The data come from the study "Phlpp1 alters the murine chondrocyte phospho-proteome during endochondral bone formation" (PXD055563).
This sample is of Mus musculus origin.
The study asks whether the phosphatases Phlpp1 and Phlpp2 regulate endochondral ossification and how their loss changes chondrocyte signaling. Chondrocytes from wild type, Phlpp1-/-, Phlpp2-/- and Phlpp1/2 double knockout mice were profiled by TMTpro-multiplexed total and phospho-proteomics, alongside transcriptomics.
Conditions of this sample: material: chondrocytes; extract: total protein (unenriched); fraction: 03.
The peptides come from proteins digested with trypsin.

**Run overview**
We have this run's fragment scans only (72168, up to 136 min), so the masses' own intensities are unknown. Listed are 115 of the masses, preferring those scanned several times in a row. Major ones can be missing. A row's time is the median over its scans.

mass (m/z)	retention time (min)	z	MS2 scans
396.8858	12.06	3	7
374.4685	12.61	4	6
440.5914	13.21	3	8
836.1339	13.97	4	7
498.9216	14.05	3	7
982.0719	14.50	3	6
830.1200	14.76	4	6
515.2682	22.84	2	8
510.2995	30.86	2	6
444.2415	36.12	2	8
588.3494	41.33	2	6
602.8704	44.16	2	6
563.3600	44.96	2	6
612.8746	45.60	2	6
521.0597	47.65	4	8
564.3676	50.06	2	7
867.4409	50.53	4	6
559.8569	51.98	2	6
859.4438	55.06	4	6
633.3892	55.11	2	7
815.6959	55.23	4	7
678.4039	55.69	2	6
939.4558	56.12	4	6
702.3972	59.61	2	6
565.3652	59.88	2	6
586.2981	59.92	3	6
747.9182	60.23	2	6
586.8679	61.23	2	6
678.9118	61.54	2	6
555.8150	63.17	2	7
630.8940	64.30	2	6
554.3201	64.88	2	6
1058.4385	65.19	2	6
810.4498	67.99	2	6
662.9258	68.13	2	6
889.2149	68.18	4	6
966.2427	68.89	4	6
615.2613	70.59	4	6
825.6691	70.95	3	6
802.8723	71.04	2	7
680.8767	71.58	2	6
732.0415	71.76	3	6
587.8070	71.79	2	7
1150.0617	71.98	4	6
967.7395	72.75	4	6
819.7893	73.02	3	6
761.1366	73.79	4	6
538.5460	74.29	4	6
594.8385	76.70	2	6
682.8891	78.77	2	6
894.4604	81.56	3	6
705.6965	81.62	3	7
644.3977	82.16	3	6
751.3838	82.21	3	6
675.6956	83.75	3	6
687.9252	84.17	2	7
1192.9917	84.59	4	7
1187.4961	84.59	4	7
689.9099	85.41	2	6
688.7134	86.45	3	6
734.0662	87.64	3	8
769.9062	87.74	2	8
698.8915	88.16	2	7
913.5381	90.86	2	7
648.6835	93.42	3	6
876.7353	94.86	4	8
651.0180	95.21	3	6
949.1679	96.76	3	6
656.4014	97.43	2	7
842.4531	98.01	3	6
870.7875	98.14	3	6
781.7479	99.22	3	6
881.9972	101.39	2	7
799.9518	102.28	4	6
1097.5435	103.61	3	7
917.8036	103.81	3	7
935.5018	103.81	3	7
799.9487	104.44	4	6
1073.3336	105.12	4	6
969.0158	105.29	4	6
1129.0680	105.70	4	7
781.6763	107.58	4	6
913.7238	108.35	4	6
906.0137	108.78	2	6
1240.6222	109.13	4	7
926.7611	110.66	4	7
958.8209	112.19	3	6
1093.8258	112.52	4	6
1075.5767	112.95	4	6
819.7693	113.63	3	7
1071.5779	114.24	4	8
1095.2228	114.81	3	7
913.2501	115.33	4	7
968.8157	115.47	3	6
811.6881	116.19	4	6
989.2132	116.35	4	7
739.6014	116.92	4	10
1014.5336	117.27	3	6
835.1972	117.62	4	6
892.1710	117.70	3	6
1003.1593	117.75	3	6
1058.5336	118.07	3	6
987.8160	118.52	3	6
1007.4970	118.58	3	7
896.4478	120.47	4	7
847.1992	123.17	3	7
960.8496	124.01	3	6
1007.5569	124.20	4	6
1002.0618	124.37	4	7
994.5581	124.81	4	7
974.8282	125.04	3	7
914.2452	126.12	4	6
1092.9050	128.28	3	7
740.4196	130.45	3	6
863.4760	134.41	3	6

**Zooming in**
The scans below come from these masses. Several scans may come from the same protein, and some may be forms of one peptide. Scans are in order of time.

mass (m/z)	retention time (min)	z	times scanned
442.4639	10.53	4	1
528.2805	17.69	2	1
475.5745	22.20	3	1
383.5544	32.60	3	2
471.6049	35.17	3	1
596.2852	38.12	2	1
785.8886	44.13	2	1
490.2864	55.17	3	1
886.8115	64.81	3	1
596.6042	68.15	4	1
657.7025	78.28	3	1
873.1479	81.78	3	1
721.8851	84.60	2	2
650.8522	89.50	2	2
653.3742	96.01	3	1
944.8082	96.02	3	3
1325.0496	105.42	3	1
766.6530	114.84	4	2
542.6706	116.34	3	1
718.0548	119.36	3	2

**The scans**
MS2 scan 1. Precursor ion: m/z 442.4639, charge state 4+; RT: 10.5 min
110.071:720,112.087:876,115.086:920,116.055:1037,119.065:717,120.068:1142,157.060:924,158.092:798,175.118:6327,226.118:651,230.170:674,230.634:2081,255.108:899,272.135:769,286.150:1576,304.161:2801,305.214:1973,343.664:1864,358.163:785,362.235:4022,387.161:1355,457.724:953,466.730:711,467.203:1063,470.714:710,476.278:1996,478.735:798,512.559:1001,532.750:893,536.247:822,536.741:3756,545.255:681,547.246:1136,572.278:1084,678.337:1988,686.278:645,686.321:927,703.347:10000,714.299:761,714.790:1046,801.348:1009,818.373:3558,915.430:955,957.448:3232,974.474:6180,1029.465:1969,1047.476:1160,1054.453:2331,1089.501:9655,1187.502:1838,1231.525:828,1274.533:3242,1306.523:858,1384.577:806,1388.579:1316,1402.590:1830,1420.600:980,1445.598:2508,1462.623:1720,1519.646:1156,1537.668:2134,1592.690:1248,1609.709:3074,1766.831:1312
Proposed peptide: (tmtpro)-GNSDDRDNERER, high, 99%
Source protein: Paternally-expressed gene 3 protein (Peg3, Q3URU2)
Ion assignments:
m/z 112.09: R-NH3 immonium
m/z 158.09: y1-NH3
m/z 175.12: y1
m/z 230.63: y3(2+)
m/z 272.14: DR internal
m/z 286.15: y2-H2O
m/z 304.16: y2
m/z 305.21: whole tag
m/z 343.66: y5-NH3(2+)
m/z 362.24: b1
m/z 387.16: DDR internal
m/z 476.28: b2
m/z 478.74: y7-H2O(2+)
m/z 532.75: b7(2+)
m/z 536.25: y8-H2O(2+)
m/z 536.74: y8-NH3(2+)
m/z 545.26: y8(2+)
m/z 572.28: y4-NH3
m/z 678.34: b4
m/z 686.32: y5-NH3
m/z 703.35: y5
m/z 801.35: y6-NH3
m/z 818.37: y6
m/z 957.45: y7-NH3
m/z 974.47: y7
m/z 1089.50: y8
m/z 1187.50: y9-NH3
m/z 1274.53: y10-NH3
m/z 1388.58: y11-NH3
m/z 1766.83: precursor

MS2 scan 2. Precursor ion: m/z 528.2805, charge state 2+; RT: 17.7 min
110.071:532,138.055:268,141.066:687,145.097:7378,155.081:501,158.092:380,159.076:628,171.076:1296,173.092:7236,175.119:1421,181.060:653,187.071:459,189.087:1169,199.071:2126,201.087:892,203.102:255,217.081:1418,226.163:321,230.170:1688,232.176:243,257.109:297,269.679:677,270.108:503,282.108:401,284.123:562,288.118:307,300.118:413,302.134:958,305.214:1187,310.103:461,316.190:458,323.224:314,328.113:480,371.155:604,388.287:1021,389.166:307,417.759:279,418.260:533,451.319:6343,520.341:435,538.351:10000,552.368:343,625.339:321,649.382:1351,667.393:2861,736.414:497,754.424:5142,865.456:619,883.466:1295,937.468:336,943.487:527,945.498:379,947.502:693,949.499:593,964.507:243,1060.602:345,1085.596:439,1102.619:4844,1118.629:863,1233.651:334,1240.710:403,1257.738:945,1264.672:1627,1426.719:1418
Proposed peptide: TAESESK(tmtpro), high, 99%
Source protein: Poly(ADP-ribose) glycohydrolase (Parg, O88622)
Ion assignments:
m/z 145.10: a2
m/z 155.08: b2-H2O
m/z 173.09: b2
m/z 189.09: ES-CO internal
m/z 199.07: ES-H2O internal
m/z 201.09: AE internal
m/z 217.08: ES internal
m/z 270.11: AES-H2O internal
m/z 284.12: b3-H2O
m/z 288.12: AES internal
m/z 302.13: b3
m/z 305.21: whole tag
m/z 371.16: b4-H2O
m/z 389.17: b4
m/z 451.32: y1
m/z 520.34: y2-H2O
m/z 538.35: y2
m/z 649.38: y3-H2O
m/z 667.39: y3
m/z 736.41: y4-H2O
m/z 754.42: y4
m/z 865.46: y5-H2O
m/z 883.47: y5

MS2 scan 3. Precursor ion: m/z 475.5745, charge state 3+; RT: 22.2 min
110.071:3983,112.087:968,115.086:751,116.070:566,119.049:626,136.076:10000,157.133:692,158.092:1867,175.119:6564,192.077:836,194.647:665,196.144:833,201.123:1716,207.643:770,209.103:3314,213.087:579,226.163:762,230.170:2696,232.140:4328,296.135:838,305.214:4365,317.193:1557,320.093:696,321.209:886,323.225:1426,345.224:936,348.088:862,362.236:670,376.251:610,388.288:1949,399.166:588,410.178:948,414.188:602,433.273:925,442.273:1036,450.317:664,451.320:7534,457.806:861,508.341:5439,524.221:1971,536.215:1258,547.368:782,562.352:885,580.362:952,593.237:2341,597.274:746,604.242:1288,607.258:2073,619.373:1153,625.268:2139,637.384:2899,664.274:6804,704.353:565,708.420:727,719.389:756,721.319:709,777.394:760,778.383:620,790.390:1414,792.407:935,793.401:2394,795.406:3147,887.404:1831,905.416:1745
Proposed peptide: AHSGGNTYEGK(tmtpro), high, 99%
Source protein: Paternally-expressed gene 3 protein (Peg3, Q3URU2)
Ion assignments:
m/z 110.07: H immonium
m/z 136.08: Y immonium
m/z 209.10: b2
m/z 226.16: y1(2+)
m/z 296.14: b3
m/z 305.21: whole tag
m/z 410.18: b5
m/z 451.32: y1
m/z 508.34: y2
m/z 524.22: b6
m/z 597.27: a7
m/z 607.26: b7-H2O
m/z 619.37: y3-H2O
m/z 625.27: b7
m/z 637.38: y3

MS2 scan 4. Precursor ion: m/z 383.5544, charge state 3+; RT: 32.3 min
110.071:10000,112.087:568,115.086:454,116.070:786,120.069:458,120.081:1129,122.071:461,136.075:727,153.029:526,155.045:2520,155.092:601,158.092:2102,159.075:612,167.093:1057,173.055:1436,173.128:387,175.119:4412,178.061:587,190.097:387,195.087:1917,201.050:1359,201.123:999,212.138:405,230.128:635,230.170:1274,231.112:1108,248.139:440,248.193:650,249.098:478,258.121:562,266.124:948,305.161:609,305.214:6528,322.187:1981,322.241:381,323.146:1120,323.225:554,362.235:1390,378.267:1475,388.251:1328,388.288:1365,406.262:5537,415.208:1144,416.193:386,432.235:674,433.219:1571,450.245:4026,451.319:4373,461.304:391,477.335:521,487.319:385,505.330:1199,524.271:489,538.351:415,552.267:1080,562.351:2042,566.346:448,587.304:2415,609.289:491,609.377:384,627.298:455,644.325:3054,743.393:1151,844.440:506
Proposed peptide: (tmtpro)-TVGHQFR, high, 99%
Source protein: Unconventional myosin-Va (Myo5a, Q99104)
Ion assignments:
m/z 110.07: H immonium
m/z 112.09: R-NH3 immonium
m/z 120.08: F immonium
m/z 158.09: y1-NH3
m/z 167.09: GH-CO internal
m/z 175.12: y1
m/z 195.09: GH internal
m/z 266.12: HQ internal
m/z 305.16: y2-NH3
m/z 305.21: whole tag
m/z 322.19: y2
m/z 323.15: GHQ internal
m/z 378.27: a1
m/z 406.26: b1
m/z 432.24: y3-H2O
m/z 433.22: y3-NH3
m/z 450.25: y3
m/z 477.34: a2
m/z 487.32: b2-H2O
m/z 505.33: b2
m/z 562.35: b3
m/z 587.30: y4
m/z 627.30: y5-NH3
m/z 644.33: y5
m/z 743.39: y6

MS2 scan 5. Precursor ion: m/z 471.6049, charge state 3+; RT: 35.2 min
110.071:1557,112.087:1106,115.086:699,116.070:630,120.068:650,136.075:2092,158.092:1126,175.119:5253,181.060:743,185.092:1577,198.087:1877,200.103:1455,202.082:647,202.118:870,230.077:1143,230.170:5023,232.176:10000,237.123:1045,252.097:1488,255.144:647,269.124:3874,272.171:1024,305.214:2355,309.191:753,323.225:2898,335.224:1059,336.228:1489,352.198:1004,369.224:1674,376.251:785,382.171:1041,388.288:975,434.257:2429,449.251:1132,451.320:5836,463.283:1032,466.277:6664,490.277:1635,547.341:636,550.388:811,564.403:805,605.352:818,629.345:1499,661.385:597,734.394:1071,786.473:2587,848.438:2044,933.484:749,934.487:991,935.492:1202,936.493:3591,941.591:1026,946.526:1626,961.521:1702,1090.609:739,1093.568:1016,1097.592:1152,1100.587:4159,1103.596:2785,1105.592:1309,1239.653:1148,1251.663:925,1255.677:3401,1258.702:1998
Proposed peptide: (tmtpro)-ELNERPPPR isolated at M+1, high, 99%
Source protein: Paternally-expressed gene 3 protein (Peg3, Q3URU2)
Ion assignments:
m/z 112.09: R-NH3 immonium
m/z 158.09: y1-NH3
m/z 175.12: y1
m/z 255.14: y2-NH3
m/z 272.17: y2
m/z 305.21: whole tag
m/z 352.20: y3-NH3
m/z 369.22: y3
m/z 434.26: b1
m/z 449.25: y4-NH3
m/z 466.28: y4
m/z 547.34: b2
m/z 605.35: y5-NH3
m/z 661.39: b3
m/z 734.39: y6-NH3
m/z 848.44: y7-NH3
m/z 946.53: b5
m/z 961.52: y8-NH3

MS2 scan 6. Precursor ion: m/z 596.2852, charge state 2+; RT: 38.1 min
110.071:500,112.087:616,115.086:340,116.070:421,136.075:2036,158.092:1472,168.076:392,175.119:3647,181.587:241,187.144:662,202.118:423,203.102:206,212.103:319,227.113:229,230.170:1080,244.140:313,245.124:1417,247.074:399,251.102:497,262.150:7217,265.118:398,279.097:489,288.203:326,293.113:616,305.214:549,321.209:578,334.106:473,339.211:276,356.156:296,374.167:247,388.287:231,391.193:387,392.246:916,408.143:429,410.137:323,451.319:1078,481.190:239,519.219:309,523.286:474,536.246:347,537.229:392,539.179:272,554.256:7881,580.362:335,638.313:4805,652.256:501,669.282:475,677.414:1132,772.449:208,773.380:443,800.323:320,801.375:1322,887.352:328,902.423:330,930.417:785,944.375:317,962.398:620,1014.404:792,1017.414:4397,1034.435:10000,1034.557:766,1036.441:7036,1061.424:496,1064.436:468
Proposed peptide: (tmtpro)-SMDYESR, high, 99%
Source protein: Paternally-expressed gene 3 protein (Peg3, Q3URU2)
Ion assignments:
m/z 112.09: R-NH3 immonium
m/z 136.08: Y immonium
m/z 158.09: y1-NH3
m/z 175.12: y1
m/z 244.14: y2-H2O
m/z 245.12: y2-NH3
m/z 247.07: MD internal
m/z 251.10: DY-CO internal
m/z 262.15: y2
m/z 265.12: YE-CO internal
m/z 279.10: DY internal
m/z 293.11: YE internal
m/z 305.21: whole tag
m/z 374.17: y3-NH3
m/z 391.19: y3
m/z 392.25: b1
m/z 408.14: DYE internal
m/z 410.14: MDY internal
m/z 523.29: b2
m/z 536.25: y4-H2O
m/z 537.23: y4-NH3
m/z 539.18: MDYE internal
m/z 554.26: y4
m/z 638.31: b3
m/z 652.26: y5-NH3
m/z 669.28: y5
m/z 773.38: a4
m/z 800.32: y6
m/z 801.38: b4
m/z 902.42: a5
m/z 930.42: b5

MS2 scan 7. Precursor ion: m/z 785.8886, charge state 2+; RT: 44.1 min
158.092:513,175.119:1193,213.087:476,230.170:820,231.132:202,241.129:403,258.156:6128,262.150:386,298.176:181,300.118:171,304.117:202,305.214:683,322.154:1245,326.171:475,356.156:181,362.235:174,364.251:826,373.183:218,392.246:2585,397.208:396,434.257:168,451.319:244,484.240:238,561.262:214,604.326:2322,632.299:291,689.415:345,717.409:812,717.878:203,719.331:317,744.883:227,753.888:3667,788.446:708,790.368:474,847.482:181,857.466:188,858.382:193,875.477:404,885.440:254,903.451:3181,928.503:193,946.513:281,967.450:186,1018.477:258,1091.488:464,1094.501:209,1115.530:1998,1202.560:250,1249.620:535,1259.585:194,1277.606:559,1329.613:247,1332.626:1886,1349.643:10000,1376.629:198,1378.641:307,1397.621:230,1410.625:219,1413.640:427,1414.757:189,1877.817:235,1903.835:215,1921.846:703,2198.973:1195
Proposed peptide: (tmtpro)-SPDIASASTDM(ox)R, high, 99%
Source protein: Cordon-bleu protein-like 1 (Cobll1, Q3UMF0)
Ion assignments:
m/z 158.09: y1-NH3
m/z 175.12: y1
m/z 258.16: y2-CH4SO
m/z 305.21: whole tag
m/z 322.15: y2
m/z 326.17: PDI internal
m/z 364.25: a1
m/z 373.18: y3-CH4SO
m/z 392.25: b1
m/z 397.21: PDIA internal
m/z 484.24: PDIAS internal
m/z 561.26: y5-CH4SO
m/z 604.33: b3
m/z 632.30: y6-CH4SO
m/z 689.42: a4
m/z 717.41: b4
m/z 719.33: y7-CH4SO
m/z 753.89: precursor-CH4SO(2+)
m/z 788.45: b5
m/z 790.37: y8-CH4SO
m/z 847.48: a6
m/z 857.47: b6-H2O
m/z 875.48: b6
m/z 903.45: y9-CH4SO
m/z 928.50: b7-H2O
m/z 946.51: b7
m/z 967.45: y9
m/z 1018.48: y10-CH4SO
m/z 1115.53: y11-CH4SO
m/z 1249.62: b10
m/z 1378.64: b11-H2O

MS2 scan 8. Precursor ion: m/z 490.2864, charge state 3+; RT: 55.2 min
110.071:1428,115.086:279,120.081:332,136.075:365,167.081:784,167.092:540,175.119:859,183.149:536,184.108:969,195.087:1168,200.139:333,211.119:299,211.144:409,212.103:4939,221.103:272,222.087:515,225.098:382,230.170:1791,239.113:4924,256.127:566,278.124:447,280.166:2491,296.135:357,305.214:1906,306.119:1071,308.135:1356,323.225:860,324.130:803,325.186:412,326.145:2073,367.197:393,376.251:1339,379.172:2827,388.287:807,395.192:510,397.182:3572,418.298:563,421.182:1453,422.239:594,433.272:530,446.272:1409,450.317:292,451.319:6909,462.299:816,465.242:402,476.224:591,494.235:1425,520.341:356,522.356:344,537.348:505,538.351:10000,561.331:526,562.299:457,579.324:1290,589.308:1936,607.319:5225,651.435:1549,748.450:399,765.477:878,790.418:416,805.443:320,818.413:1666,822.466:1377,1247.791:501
Proposed peptide: THSAPLPNISK(tmtpro), high, 99%
Source protein: Cordon-bleu protein-like 1 (Cobll1, Q3UMF0)
Ion assignments:
m/z 110.07: H immonium
m/z 183.15: PL-CO internal
m/z 184.11: PN-CO internal
m/z 211.12: a2
m/z 211.14: PL internal
m/z 212.10: PN internal
m/z 221.10: b2-H2O
m/z 225.10: HS internal
m/z 239.11: b2
m/z 256.13: SAP internal
m/z 278.12: HSA-H2O internal
m/z 296.14: HSA internal
m/z 305.21: whole tag
m/z 308.14: b3-H2O
m/z 325.19: LPN internal
m/z 326.15: b3
m/z 379.17: b4-H2O
m/z 397.18: b4
m/z 422.24: PLPN internal
m/z 451.32: y1
m/z 476.22: b5-H2O
m/z 494.24: b5
m/z 520.34: y2-H2O
m/z 538.35: y2
m/z 579.32: a6
m/z 589.31: b6-H2O
m/z 607.32: b6
m/z 651.44: y3
m/z 748.45: y4-NH3
m/z 765.48: y4
m/z 790.42: a8
m/z 818.41: b8

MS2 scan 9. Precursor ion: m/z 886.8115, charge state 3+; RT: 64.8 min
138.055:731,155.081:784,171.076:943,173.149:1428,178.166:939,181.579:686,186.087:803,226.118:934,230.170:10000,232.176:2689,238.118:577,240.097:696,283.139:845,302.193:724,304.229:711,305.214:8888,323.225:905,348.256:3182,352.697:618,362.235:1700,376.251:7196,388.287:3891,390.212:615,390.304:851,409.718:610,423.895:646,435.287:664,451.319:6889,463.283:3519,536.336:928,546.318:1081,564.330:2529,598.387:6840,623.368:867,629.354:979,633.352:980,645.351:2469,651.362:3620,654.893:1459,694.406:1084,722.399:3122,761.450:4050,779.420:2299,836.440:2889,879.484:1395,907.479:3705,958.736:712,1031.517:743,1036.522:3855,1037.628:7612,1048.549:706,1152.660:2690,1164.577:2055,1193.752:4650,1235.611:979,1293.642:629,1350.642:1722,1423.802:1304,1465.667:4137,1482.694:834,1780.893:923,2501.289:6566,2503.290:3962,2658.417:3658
Proposed peptide: (tmtpro)-ASTSAGGAEQADDK(tmtpro)YFK(tmtpro), high, 99%
Source protein: Paternally-expressed gene 3 protein (Peg3, Q3URU2)
Ion assignments:
m/z 186.09: AGG internal
m/z 305.21: whole tag
m/z 348.26: a1
m/z 376.25: b1
m/z 435.29: a2
m/z 451.32: y1
m/z 463.28: b2
m/z 536.34: a3
m/z 546.32: b3-H2O
m/z 564.33: b3
m/z 598.39: y2
m/z 623.37: a4
m/z 633.35: b4-H2O
m/z 651.36: b4
m/z 654.89: y5(2+)
m/z 694.41: a5
m/z 722.40: b5
m/z 761.45: y3
m/z 779.42: b6
m/z 836.44: b7
m/z 879.48: a8
m/z 907.48: b8
m/z 1036.52: b9
m/z 1164.58: b10
m/z 1193.75: y4
m/z 1235.61: b11
m/z 1350.64: b12
m/z 1423.80: y6
m/z 1465.67: b13
m/z 2658.42: precursor

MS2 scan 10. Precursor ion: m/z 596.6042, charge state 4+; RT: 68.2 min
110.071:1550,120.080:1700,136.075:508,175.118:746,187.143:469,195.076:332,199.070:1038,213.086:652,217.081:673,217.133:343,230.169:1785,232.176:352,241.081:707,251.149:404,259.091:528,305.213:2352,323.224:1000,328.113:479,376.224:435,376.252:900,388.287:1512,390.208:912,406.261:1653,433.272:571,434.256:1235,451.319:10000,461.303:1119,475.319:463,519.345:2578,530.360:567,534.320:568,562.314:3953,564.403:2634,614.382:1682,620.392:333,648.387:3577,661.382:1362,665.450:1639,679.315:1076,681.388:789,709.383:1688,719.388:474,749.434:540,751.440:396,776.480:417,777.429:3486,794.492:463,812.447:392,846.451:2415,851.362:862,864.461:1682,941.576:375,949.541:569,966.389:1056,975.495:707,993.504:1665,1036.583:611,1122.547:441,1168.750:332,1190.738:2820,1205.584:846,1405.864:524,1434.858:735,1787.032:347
Proposed peptide: (tmtpro)-AGEVPK(tmtpro)PFPTHYK(tmtpro), high, 99%
Source protein: Poly(ADP-ribose) glycohydrolase (Parg, O88622)
Ion assignments:
m/z 110.07: H immonium
m/z 120.08: F immonium
m/z 136.08: Y immonium
m/z 251.15: y3(3+)
m/z 305.21: whole tag
m/z 376.22: y3(2+)
m/z 376.25: b1
m/z 433.27: b2
m/z 451.32: y1
m/z 534.32: a3
m/z 562.31: b3
m/z 614.38: y2
m/z 661.38: b4
m/z 751.44: y3
m/z 949.54: y5
m/z 1190.74: b6
m/z 1434.86: b8

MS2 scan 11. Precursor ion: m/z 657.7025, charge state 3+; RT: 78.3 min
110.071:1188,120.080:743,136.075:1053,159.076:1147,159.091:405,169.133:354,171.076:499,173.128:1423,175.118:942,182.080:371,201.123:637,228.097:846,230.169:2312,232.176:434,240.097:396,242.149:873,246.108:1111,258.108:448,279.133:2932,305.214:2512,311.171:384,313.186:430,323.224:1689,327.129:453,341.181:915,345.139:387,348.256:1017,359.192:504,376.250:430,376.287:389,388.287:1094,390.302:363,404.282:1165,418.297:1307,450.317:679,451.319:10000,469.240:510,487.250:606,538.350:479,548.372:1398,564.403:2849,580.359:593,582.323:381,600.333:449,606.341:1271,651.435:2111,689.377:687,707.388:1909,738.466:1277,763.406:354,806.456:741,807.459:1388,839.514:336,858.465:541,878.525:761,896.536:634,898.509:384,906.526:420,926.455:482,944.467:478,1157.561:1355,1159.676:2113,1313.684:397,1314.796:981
Proposed peptide: TGSLQLSSTSIGTSSLK(tmtpro), high, 99%
Source protein: Cordon-bleu protein-like 1 (Cobll1, Q3UMF0)
Ion assignments:
m/z 159.08: b2
m/z 228.10: b3-H2O
m/z 246.11: b3
m/z 305.21: whole tag
m/z 341.18: b4-H2O
m/z 359.19: b4
m/z 451.32: y1
m/z 469.24: b5-H2O
m/z 487.25: b5
m/z 564.40: y2
m/z 582.32: b6-H2O
m/z 600.33: b6
m/z 651.44: y3
m/z 738.47: y4
m/z 839.51: y5
m/z 878.53: y6-H2O
m/z 896.54: y6
m/z 944.47: b10-H2O

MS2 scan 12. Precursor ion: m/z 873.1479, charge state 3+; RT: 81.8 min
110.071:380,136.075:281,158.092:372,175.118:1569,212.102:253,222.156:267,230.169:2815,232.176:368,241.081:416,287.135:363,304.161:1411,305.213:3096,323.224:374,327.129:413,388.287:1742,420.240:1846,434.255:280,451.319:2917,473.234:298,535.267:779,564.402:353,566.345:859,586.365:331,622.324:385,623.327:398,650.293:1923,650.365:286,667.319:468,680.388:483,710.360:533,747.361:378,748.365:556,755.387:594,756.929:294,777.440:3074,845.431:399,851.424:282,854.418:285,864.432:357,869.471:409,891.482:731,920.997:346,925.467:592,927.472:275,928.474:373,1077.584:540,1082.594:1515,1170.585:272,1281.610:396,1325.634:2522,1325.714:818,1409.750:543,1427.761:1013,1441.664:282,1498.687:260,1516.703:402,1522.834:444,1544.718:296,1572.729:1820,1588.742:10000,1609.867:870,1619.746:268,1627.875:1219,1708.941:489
Proposed peptide: (tmtpro)-DDDK(tmtpro)PFTISVNPNDK(tmtpro), high, 99%
Source protein: Paternally-expressed gene 3 protein (Peg3, Q3URU2)
Ion assignments:
m/z 305.21: whole tag
m/z 327.13: PND internal
m/z 420.24: b1
m/z 451.32: y1
m/z 535.27: b2
m/z 566.35: y2
m/z 650.29: b3
m/z 680.39: y3
m/z 777.44: y4
m/z 891.48: y5
m/z 921.00: b11(2+)
m/z 1077.58: y7
m/z 1082.59: b4
m/z 1409.75: b7-H2O
m/z 1427.76: b7
m/z 1522.83: b8-H2O
m/z 1609.87: b9-H2O
m/z 1627.88: b9
m/z 1708.94: b10-H2O

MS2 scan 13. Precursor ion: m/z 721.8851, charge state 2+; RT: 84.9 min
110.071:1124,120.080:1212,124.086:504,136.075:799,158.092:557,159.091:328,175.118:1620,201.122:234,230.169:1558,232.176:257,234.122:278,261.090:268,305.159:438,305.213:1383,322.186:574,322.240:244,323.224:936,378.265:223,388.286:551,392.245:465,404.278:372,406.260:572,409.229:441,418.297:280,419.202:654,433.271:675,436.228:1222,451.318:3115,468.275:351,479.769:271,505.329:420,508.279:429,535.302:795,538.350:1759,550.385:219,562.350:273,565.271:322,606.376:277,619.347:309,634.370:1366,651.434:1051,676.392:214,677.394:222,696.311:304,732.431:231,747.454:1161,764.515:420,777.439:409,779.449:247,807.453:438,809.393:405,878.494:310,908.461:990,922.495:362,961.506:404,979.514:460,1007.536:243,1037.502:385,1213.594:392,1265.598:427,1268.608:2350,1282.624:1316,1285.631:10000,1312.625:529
Proposed peptide: (tmtpro)-TEVLMENFR, high, 99%
Source protein: RuvB-like 1 (Ruvbl1, P60122)
Ion assignments:
m/z 120.08: F immonium
m/z 158.09: y1-NH3
m/z 175.12: y1
m/z 305.16: y2-NH3
m/z 305.21: whole tag
m/z 322.19: y2
m/z 378.27: a1
m/z 406.26: b1
m/z 419.20: y3-NH3
m/z 436.23: y3
m/z 535.30: b2
m/z 565.27: y4
m/z 606.38: a3
m/z 634.37: b3
m/z 696.31: y5
m/z 747.45: b4
m/z 809.39: y6
m/z 878.49: b5
m/z 908.46: y7
m/z 1007.54: b6
m/z 1037.50: y8

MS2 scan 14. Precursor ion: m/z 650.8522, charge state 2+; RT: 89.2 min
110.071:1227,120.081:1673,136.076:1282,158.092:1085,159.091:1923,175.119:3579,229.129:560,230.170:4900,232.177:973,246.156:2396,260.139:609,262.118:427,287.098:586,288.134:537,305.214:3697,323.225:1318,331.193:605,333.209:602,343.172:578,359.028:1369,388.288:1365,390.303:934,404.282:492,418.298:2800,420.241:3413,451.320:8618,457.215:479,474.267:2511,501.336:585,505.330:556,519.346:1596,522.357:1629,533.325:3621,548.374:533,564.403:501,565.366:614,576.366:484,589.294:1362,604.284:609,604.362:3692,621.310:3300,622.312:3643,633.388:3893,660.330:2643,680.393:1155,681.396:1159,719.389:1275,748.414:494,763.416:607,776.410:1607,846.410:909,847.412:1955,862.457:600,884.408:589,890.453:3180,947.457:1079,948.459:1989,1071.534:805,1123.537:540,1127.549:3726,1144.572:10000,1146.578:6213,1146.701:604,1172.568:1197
Proposed peptide: (tmtpro)-LFDFNNAR, high, 99%
Source protein: Paternally-expressed gene 3 protein (Peg3, Q3URU2)
Ion assignments:
m/z 120.08: F immonium
m/z 158.09: y1-NH3
m/z 175.12: y1
m/z 229.13: y2-NH3
m/z 246.16: y2
m/z 305.21: whole tag
m/z 343.17: y3-NH3
m/z 390.30: a1
m/z 418.30: b1
m/z 457.22: y4-NH3
m/z 565.37: b2
m/z 604.28: y5-NH3
m/z 621.31: y5
m/z 680.39: b3

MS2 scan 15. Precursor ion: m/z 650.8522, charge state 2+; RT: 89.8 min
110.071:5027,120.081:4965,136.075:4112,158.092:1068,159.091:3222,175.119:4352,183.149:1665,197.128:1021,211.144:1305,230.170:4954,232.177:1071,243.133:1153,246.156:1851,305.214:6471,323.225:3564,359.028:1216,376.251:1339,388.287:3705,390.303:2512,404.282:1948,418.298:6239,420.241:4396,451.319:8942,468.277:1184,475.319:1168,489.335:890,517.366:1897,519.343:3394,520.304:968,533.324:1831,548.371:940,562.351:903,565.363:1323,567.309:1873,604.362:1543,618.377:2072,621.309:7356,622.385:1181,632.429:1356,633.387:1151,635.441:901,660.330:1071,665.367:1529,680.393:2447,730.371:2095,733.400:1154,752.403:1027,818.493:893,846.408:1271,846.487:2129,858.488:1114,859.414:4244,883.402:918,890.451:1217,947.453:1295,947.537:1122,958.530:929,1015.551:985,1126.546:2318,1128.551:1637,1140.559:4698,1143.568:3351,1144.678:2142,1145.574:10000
The same precursor as scan 14. The peaks in common include scan 14's b1, b2, b3, y1, y2 and y5.
Proposed peptide: (tmtpro)-LFDFNNAR, fairly high, 95%
Source protein: Paternally-expressed gene 3 protein (Peg3, Q3URU2)
Ion assignments:
m/z 120.08: F immonium
m/z 158.09: y1-NH3
m/z 175.12: y1
m/z 246.16: y2
m/z 305.21: whole tag
m/z 390.30: a1
m/z 418.30: b1
m/z 565.36: b2
m/z 621.31: y5
m/z 680.39: b3
m/z 883.40: y7

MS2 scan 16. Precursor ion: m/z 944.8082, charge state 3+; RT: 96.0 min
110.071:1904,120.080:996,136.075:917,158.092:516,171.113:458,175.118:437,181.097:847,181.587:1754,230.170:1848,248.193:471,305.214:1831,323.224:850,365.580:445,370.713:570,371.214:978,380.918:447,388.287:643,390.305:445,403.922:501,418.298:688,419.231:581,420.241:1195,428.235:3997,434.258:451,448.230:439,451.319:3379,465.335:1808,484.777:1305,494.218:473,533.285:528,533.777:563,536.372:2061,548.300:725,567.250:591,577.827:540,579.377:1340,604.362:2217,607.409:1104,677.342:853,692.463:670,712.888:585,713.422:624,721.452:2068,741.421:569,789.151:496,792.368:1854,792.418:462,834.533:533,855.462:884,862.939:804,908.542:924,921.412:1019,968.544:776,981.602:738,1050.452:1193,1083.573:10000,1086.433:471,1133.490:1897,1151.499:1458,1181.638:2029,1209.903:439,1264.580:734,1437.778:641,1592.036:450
Proposed peptide: (tmtpro)-DQEDEETIMPSPTFSELQK(tmtpro), high, 99%
Source protein: Paternally-expressed gene 3 protein (Peg3, Q3URU2)
Ion assignments:
m/z 120.08: F immonium
m/z 305.21: whole tag
m/z 420.24: b1
m/z 451.32: y1
m/z 548.30: b2
m/z 579.38: y2
m/z 677.34: b3
m/z 692.46: y3
m/z 792.37: b4
m/z 908.54: y5
m/z 921.41: b5
m/z 1050.45: b6
m/z 1133.49: b7-H2O
m/z 1151.50: b7
m/z 1264.58: b8
m/z 1437.78: y10

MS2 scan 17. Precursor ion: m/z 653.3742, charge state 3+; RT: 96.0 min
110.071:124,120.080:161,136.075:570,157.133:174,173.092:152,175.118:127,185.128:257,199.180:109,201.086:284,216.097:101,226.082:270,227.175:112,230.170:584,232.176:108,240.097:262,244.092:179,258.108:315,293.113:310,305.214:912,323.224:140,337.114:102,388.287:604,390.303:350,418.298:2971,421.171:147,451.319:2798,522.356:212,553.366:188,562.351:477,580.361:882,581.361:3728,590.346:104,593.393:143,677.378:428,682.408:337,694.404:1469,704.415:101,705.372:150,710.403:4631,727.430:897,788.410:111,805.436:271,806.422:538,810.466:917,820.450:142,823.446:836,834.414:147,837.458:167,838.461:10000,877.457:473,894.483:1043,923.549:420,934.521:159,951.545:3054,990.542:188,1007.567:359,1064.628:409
Proposed peptide: (tmtpro)-LYEQILAENEK(tmtpro), high, 99%
Source protein: Protein phosphatase 1 regulatory subunit 12A (Ppp1r12a, Q9DBR7)
Ion assignments:
m/z 136.08: Y immonium
m/z 157.13: LA-CO internal
m/z 173.09: AE-CO internal
m/z 185.13: LA internal
m/z 199.18: IL-CO internal
m/z 201.09: AE internal
m/z 216.10: EN-CO internal
m/z 226.08: EN-H2O internal
m/z 227.18: IL internal
m/z 240.10: EQ-H2O internal
m/z 244.09: EN internal
m/z 258.11: EQ internal
m/z 293.11: YE internal
m/z 305.21: whole tag
m/z 390.30: a1
m/z 418.30: b1
m/z 421.17: YEQ internal
m/z 451.32: y1
m/z 553.37: a2
m/z 562.35: y2-H2O
m/z 580.36: y2
m/z 581.36: b2
m/z 677.38: y3-NH3
m/z 682.41: a3
m/z 694.40: y3
m/z 710.40: b3
m/z 805.44: y4-H2O
m/z 806.42: y4-NH3
m/z 810.47: a4
m/z 820.45: b4-H2O
m/z 823.45: y4
m/z 838.46: b4
m/z 877.46: y5-NH3
m/z 894.48: y5
m/z 923.55: a5
m/z 934.52: b5-NH3
m/z 951.55: b5
m/z 990.54: y6-NH3
m/z 1007.57: y6
m/z 1064.63: b6

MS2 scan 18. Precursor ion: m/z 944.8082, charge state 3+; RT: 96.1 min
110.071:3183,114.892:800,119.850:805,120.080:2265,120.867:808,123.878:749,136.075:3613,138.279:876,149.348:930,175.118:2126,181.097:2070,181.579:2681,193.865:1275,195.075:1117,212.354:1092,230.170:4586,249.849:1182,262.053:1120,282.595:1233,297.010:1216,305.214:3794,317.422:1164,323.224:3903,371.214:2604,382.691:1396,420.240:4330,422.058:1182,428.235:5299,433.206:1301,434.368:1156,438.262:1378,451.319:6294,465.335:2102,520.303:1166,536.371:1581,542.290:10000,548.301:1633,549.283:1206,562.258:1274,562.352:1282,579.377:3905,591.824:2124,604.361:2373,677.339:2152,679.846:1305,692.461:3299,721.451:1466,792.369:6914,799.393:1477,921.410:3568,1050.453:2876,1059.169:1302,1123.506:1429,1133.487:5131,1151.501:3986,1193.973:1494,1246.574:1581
Same precursor as scan 16 and at about the same time. Recurring here: that scan's b3, b4, b5, b6, b7, y1, y2 and y3.
Proposed peptide: (tmtpro)-DQEDEETIMPSPTFSELQK(tmtpro), high, 99%
Source protein: Paternally-expressed gene 3 protein (Peg3, Q3URU2)
Ion assignments:
m/z 120.08: F immonium
m/z 305.21: whole tag
m/z 420.24: b1
m/z 433.21: SPTF internal
m/z 451.32: y1
m/z 520.30: a2
m/z 548.30: b2
m/z 562.35: y2-NH3
m/z 579.38: y2
m/z 677.34: b3
m/z 692.46: y3
m/z 792.37: b4
m/z 921.41: b5
m/z 1050.45: b6
m/z 1123.51: a7
m/z 1133.49: b7-H2O
m/z 1151.50: b7
m/z 1246.57: b8-H2O

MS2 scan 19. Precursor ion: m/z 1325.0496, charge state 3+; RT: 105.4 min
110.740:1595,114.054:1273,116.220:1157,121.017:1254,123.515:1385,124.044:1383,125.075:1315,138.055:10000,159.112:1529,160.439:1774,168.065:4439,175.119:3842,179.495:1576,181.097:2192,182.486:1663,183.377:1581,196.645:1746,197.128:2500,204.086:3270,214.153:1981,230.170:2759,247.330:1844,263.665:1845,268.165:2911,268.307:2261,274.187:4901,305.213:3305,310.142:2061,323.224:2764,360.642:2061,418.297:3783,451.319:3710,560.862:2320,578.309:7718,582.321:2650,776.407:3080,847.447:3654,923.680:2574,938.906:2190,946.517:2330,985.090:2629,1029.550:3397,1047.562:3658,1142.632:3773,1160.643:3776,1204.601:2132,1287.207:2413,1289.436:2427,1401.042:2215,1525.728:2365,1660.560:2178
Proposed peptide: (tmtpro)-DSAPTAVTIPVAPTVVNAAAPSTTTLTTTTAGTVSEVR, low, 60%
Source protein: Protein phosphatase 1 regulatory subunit 12A (Ppp1r12a, Q9DBR7), if the peptide is right
Ion assignments:
m/z 175.12: y1
m/z 268.17: PVA internal
m/z 274.19: y2
m/z 305.21: whole tag
m/z 578.31: b3
m/z 582.32: PTVVNA internal
m/z 776.41: b5
m/z 847.45: b6
m/z 946.52: b7
m/z 1029.55: b8-H2O
m/z 1047.56: b8
m/z 1142.63: b9-H2O
m/z 1160.64: b9

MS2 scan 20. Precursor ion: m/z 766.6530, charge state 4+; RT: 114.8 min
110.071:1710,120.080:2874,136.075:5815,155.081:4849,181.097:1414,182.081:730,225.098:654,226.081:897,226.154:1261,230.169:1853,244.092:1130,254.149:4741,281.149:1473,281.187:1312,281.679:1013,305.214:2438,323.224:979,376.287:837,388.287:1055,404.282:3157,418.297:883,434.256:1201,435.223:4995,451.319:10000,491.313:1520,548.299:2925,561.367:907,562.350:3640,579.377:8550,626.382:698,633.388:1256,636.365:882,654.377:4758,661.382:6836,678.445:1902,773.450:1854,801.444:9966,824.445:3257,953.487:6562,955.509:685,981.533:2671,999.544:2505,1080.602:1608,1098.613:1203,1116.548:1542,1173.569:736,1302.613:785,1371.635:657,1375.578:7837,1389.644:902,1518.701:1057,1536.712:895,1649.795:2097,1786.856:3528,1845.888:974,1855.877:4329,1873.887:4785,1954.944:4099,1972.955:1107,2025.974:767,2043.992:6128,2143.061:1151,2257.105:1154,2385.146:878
Proposed peptide: (tmtpro)-ENLYEYGESFIHSVAVNEVQK(tmtpro), high, 99%
Source protein: Paternally-expressed gene 3 protein (Peg3, Q3URU2)
Ion assignments:
m/z 110.07: H immonium
m/z 120.08: F immonium
m/z 136.08: Y immonium
m/z 225.10: HS internal
m/z 226.08: NE-H2O internal
m/z 244.09: NE internal
m/z 281.68: y2-NH3(2+)
m/z 305.21: whole tag
m/z 434.26: b1
m/z 451.32: y1
m/z 548.30: b2
m/z 561.37: y2-H2O
m/z 562.35: y2-NH3
m/z 579.38: y2
m/z 633.39: a3
m/z 661.38: b3
m/z 678.45: y3
m/z 824.45: b4
m/z 953.49: b5
m/z 1116.55: b6
m/z 1173.57: b7
m/z 1302.61: b8
m/z 1371.64: b9-H2O
m/z 1389.64: b9
m/z 1518.70: b10-H2O
m/z 1536.71: b10
m/z 1649.80: b11
m/z 1786.86: b12
m/z 1845.89: a13
m/z 1855.88: b13-H2O
m/z 1873.89: b13
m/z 1954.94: b14-H2O
m/z 1972.96: b14
m/z 2025.97: b15-H2O
m/z 2043.99: b15
m/z 2143.06: b16
m/z 2257.11: b17

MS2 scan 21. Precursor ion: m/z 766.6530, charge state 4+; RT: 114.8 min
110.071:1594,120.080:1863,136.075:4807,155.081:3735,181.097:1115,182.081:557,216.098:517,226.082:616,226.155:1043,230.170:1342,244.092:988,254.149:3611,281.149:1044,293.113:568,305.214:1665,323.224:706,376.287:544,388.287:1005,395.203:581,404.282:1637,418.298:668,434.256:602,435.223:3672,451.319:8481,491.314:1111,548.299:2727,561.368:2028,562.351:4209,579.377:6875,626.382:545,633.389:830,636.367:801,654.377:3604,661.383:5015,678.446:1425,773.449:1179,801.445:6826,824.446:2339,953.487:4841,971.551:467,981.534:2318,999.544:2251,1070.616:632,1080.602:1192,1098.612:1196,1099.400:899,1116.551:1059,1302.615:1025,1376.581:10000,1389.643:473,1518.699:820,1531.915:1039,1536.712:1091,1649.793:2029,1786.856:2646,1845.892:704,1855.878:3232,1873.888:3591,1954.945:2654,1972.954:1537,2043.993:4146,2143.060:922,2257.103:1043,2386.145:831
The same precursor as scan 20 and at about the same time. Recurring here: that scan's b13, b14, b15, b16, b17, y1, y2 and y3.
Proposed peptide: (tmtpro)-ENLYEYGESFIHSVAVNEVQK(tmtpro), high, 99%
Source protein: Paternally-expressed gene 3 protein (Peg3, Q3URU2)
Ion assignments:
m/z 110.07: H immonium
m/z 120.08: F immonium
m/z 136.08: Y immonium
m/z 216.10: NE-CO internal
m/z 226.08: NE-H2O internal
m/z 244.09: NE internal
m/z 293.11: YE internal
m/z 305.21: whole tag
m/z 395.20: HSVA internal
m/z 434.26: b1
m/z 451.32: y1
m/z 548.30: b2
m/z 561.37: y2-H2O
m/z 562.35: y2-NH3
m/z 579.38: y2
m/z 633.39: a3
m/z 661.38: b3
m/z 678.45: y3
m/z 824.45: b4
m/z 953.49: b5
m/z 1116.55: b6
m/z 1302.62: b8
m/z 1389.64: b9
m/z 1518.70: b10-H2O
m/z 1536.71: b10
m/z 1649.79: b11
m/z 1786.86: b12
m/z 1845.89: a13
m/z 1855.88: b13-H2O
m/z 1873.89: b13
m/z 1954.95: b14-H2O
m/z 1972.95: b14
m/z 2043.99: b15
m/z 2143.06: b16
m/z 2257.10: b17
m/z 2386.15: b18

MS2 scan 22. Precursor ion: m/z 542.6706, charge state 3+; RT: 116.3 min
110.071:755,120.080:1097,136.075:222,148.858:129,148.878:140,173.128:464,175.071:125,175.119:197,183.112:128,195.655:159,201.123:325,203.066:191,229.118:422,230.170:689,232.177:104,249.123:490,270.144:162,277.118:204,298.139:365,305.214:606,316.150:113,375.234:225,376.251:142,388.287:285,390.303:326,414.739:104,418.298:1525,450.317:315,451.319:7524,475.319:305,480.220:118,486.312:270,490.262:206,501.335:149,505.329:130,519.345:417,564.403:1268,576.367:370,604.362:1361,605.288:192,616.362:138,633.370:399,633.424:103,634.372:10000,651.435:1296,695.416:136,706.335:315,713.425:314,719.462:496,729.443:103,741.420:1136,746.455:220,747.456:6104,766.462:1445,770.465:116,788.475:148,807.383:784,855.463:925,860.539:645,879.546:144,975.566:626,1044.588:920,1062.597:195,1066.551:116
Proposed peptide: (tmtpro)-ITDILDSIK(tmtpro), high, 99%
Source protein: Carbonic anhydrase 13 (Ca13, Q9D6N1)
Ion assignments:
m/z 173.13: SI-CO internal
m/z 175.07: DS-CO internal
m/z 183.11: SI-H2O internal
m/z 201.12: SI internal
m/z 203.07: DS internal
m/z 229.12: DI internal
m/z 298.14: LDS-H2O internal
m/z 305.21: whole tag
m/z 316.15: LDS internal
m/z 390.30: a1
m/z 418.30: b1
m/z 451.32: y1
m/z 501.34: b2-H2O
m/z 519.35: b2
m/z 564.40: y2
m/z 616.36: b3-H2O
m/z 633.42: y3-H2O
m/z 634.37: b3
m/z 651.44: y3
m/z 719.46: a4
m/z 729.44: b4-H2O
m/z 747.46: b4
m/z 766.46: y4
m/z 860.54: b5
m/z 879.55: y5
m/z 975.57: b6
m/z 1044.59: b7-H2O
m/z 1062.60: b7

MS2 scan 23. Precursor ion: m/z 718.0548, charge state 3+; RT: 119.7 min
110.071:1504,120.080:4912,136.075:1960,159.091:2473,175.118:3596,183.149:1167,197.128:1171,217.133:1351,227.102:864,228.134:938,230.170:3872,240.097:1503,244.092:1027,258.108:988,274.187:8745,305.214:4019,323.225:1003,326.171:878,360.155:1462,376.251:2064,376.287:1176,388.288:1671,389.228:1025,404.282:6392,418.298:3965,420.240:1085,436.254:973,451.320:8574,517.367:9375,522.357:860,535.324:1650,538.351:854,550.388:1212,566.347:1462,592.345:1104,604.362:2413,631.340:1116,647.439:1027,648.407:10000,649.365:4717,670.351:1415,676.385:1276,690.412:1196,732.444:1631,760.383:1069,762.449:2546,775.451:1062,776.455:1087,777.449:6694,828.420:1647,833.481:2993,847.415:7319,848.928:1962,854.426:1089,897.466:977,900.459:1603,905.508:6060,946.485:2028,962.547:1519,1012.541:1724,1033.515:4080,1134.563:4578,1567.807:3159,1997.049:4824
Proposed peptide: (tmtpro)-VLMEQLTSVSEELDVR, high, 99%
Source protein: Unconventional myosin-Va (Myo5a, Q99104)
Ion assignments:
m/z 175.12: y1
m/z 240.10: EQ-H2O internal
m/z 258.11: EQ internal
m/z 274.19: y2
m/z 305.21: whole tag
m/z 376.29: a1
m/z 404.28: b1
m/z 517.37: b2
m/z 631.34: y5
m/z 648.41: b3
m/z 760.38: y6
m/z 777.45: b4
m/z 847.42: y7
m/z 905.51: b5
m/z 946.49: y8
m/z 1033.52: y9
m/z 1134.56: y10

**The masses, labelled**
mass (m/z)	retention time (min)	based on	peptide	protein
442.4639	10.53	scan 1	(tmtpro)-GNSDDRDNERER	Peg3
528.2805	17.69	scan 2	TAESESK(tmtpro)	Parg
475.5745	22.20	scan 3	AHSGGNTYEGK(tmtpro)	Peg3
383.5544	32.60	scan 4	(tmtpro)-TVGHQFR	Myo5a
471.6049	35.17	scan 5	(tmtpro)-ELNERPPPR isolated at M+1	Peg3
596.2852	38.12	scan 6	(tmtpro)-SMDYESR	Peg3
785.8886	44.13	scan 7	(tmtpro)-SPDIASASTDM(ox)R	Cobll1
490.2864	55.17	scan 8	THSAPLPNISK(tmtpro)	Cobll1
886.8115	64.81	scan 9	(tmtpro)-ASTSAGGAEQADDK(tmtpro)YFK(tmtpro)	Peg3
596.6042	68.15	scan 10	(tmtpro)-AGEVPK(tmtpro)PFPTHYK(tmtpro)	Parg
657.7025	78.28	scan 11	TGSLQLSSTSIGTSSLK(tmtpro)	Cobll1
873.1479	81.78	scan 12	(tmtpro)-DDDK(tmtpro)PFTISVNPNDK(tmtpro)	Peg3
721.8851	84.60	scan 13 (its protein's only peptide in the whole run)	(tmtpro)-TEVLMENFR	Ruvbl1 (rests on one peptide)
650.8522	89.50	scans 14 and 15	(tmtpro)-LFDFNNAR	Peg3
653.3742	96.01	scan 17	(tmtpro)-LYEQILAENEK(tmtpro)	Ppp1r12a
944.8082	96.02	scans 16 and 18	(tmtpro)-DQEDEETIMPSPTFSELQK(tmtpro)	Peg3
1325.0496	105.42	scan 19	(tmtpro)-DSAPTAVTIPVAPTVVNAAAPSTTTLTTTTAGTVSEVR (uncertain)	Ppp1r12a, if the peptide is right
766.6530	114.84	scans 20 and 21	(tmtpro)-ENLYEYGESFIHSVAVNEVQK(tmtpro)	Peg3
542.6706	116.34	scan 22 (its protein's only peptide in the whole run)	(tmtpro)-ITDILDSIK(tmtpro)	Ca13 (rests on one peptide)
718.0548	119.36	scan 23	(tmtpro)-VLMEQLTSVSEELDVR	Myo5a

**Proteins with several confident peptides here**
- Scans 1, 3, 5, 6, 9, 12, 14, 15, 16, 18, 20 and 21: 9 peptides of Paternally-expressed gene 3 protein (Peg3, Q3URU2). These scans cover residues 90-96, 209-217, 350-370, 410-428, 461-472, 576-583, 631-645, 704-714 and 1532-1548 of its 1571 residues.
- Scans 2 and 10: 2 peptides of Poly(ADP-ribose) glycohydrolase (Parg, O88622). These scans cover residues 91-97 and 484-496 of its 969 residues.
- Scans 4 and 23: 2 peptides of Unconventional myosin-Va (Myo5a, Q99104). These scans cover residues 634-640 and 1247-1262 of its 1853 residues.
- Scans 7, 8 and 11: 3 peptides of Cordon-bleu protein-like 1 (Cobll1, Q3UMF0). These scans cover residues 382-398, 521-532 and 1005-1015 of its 1273 residues.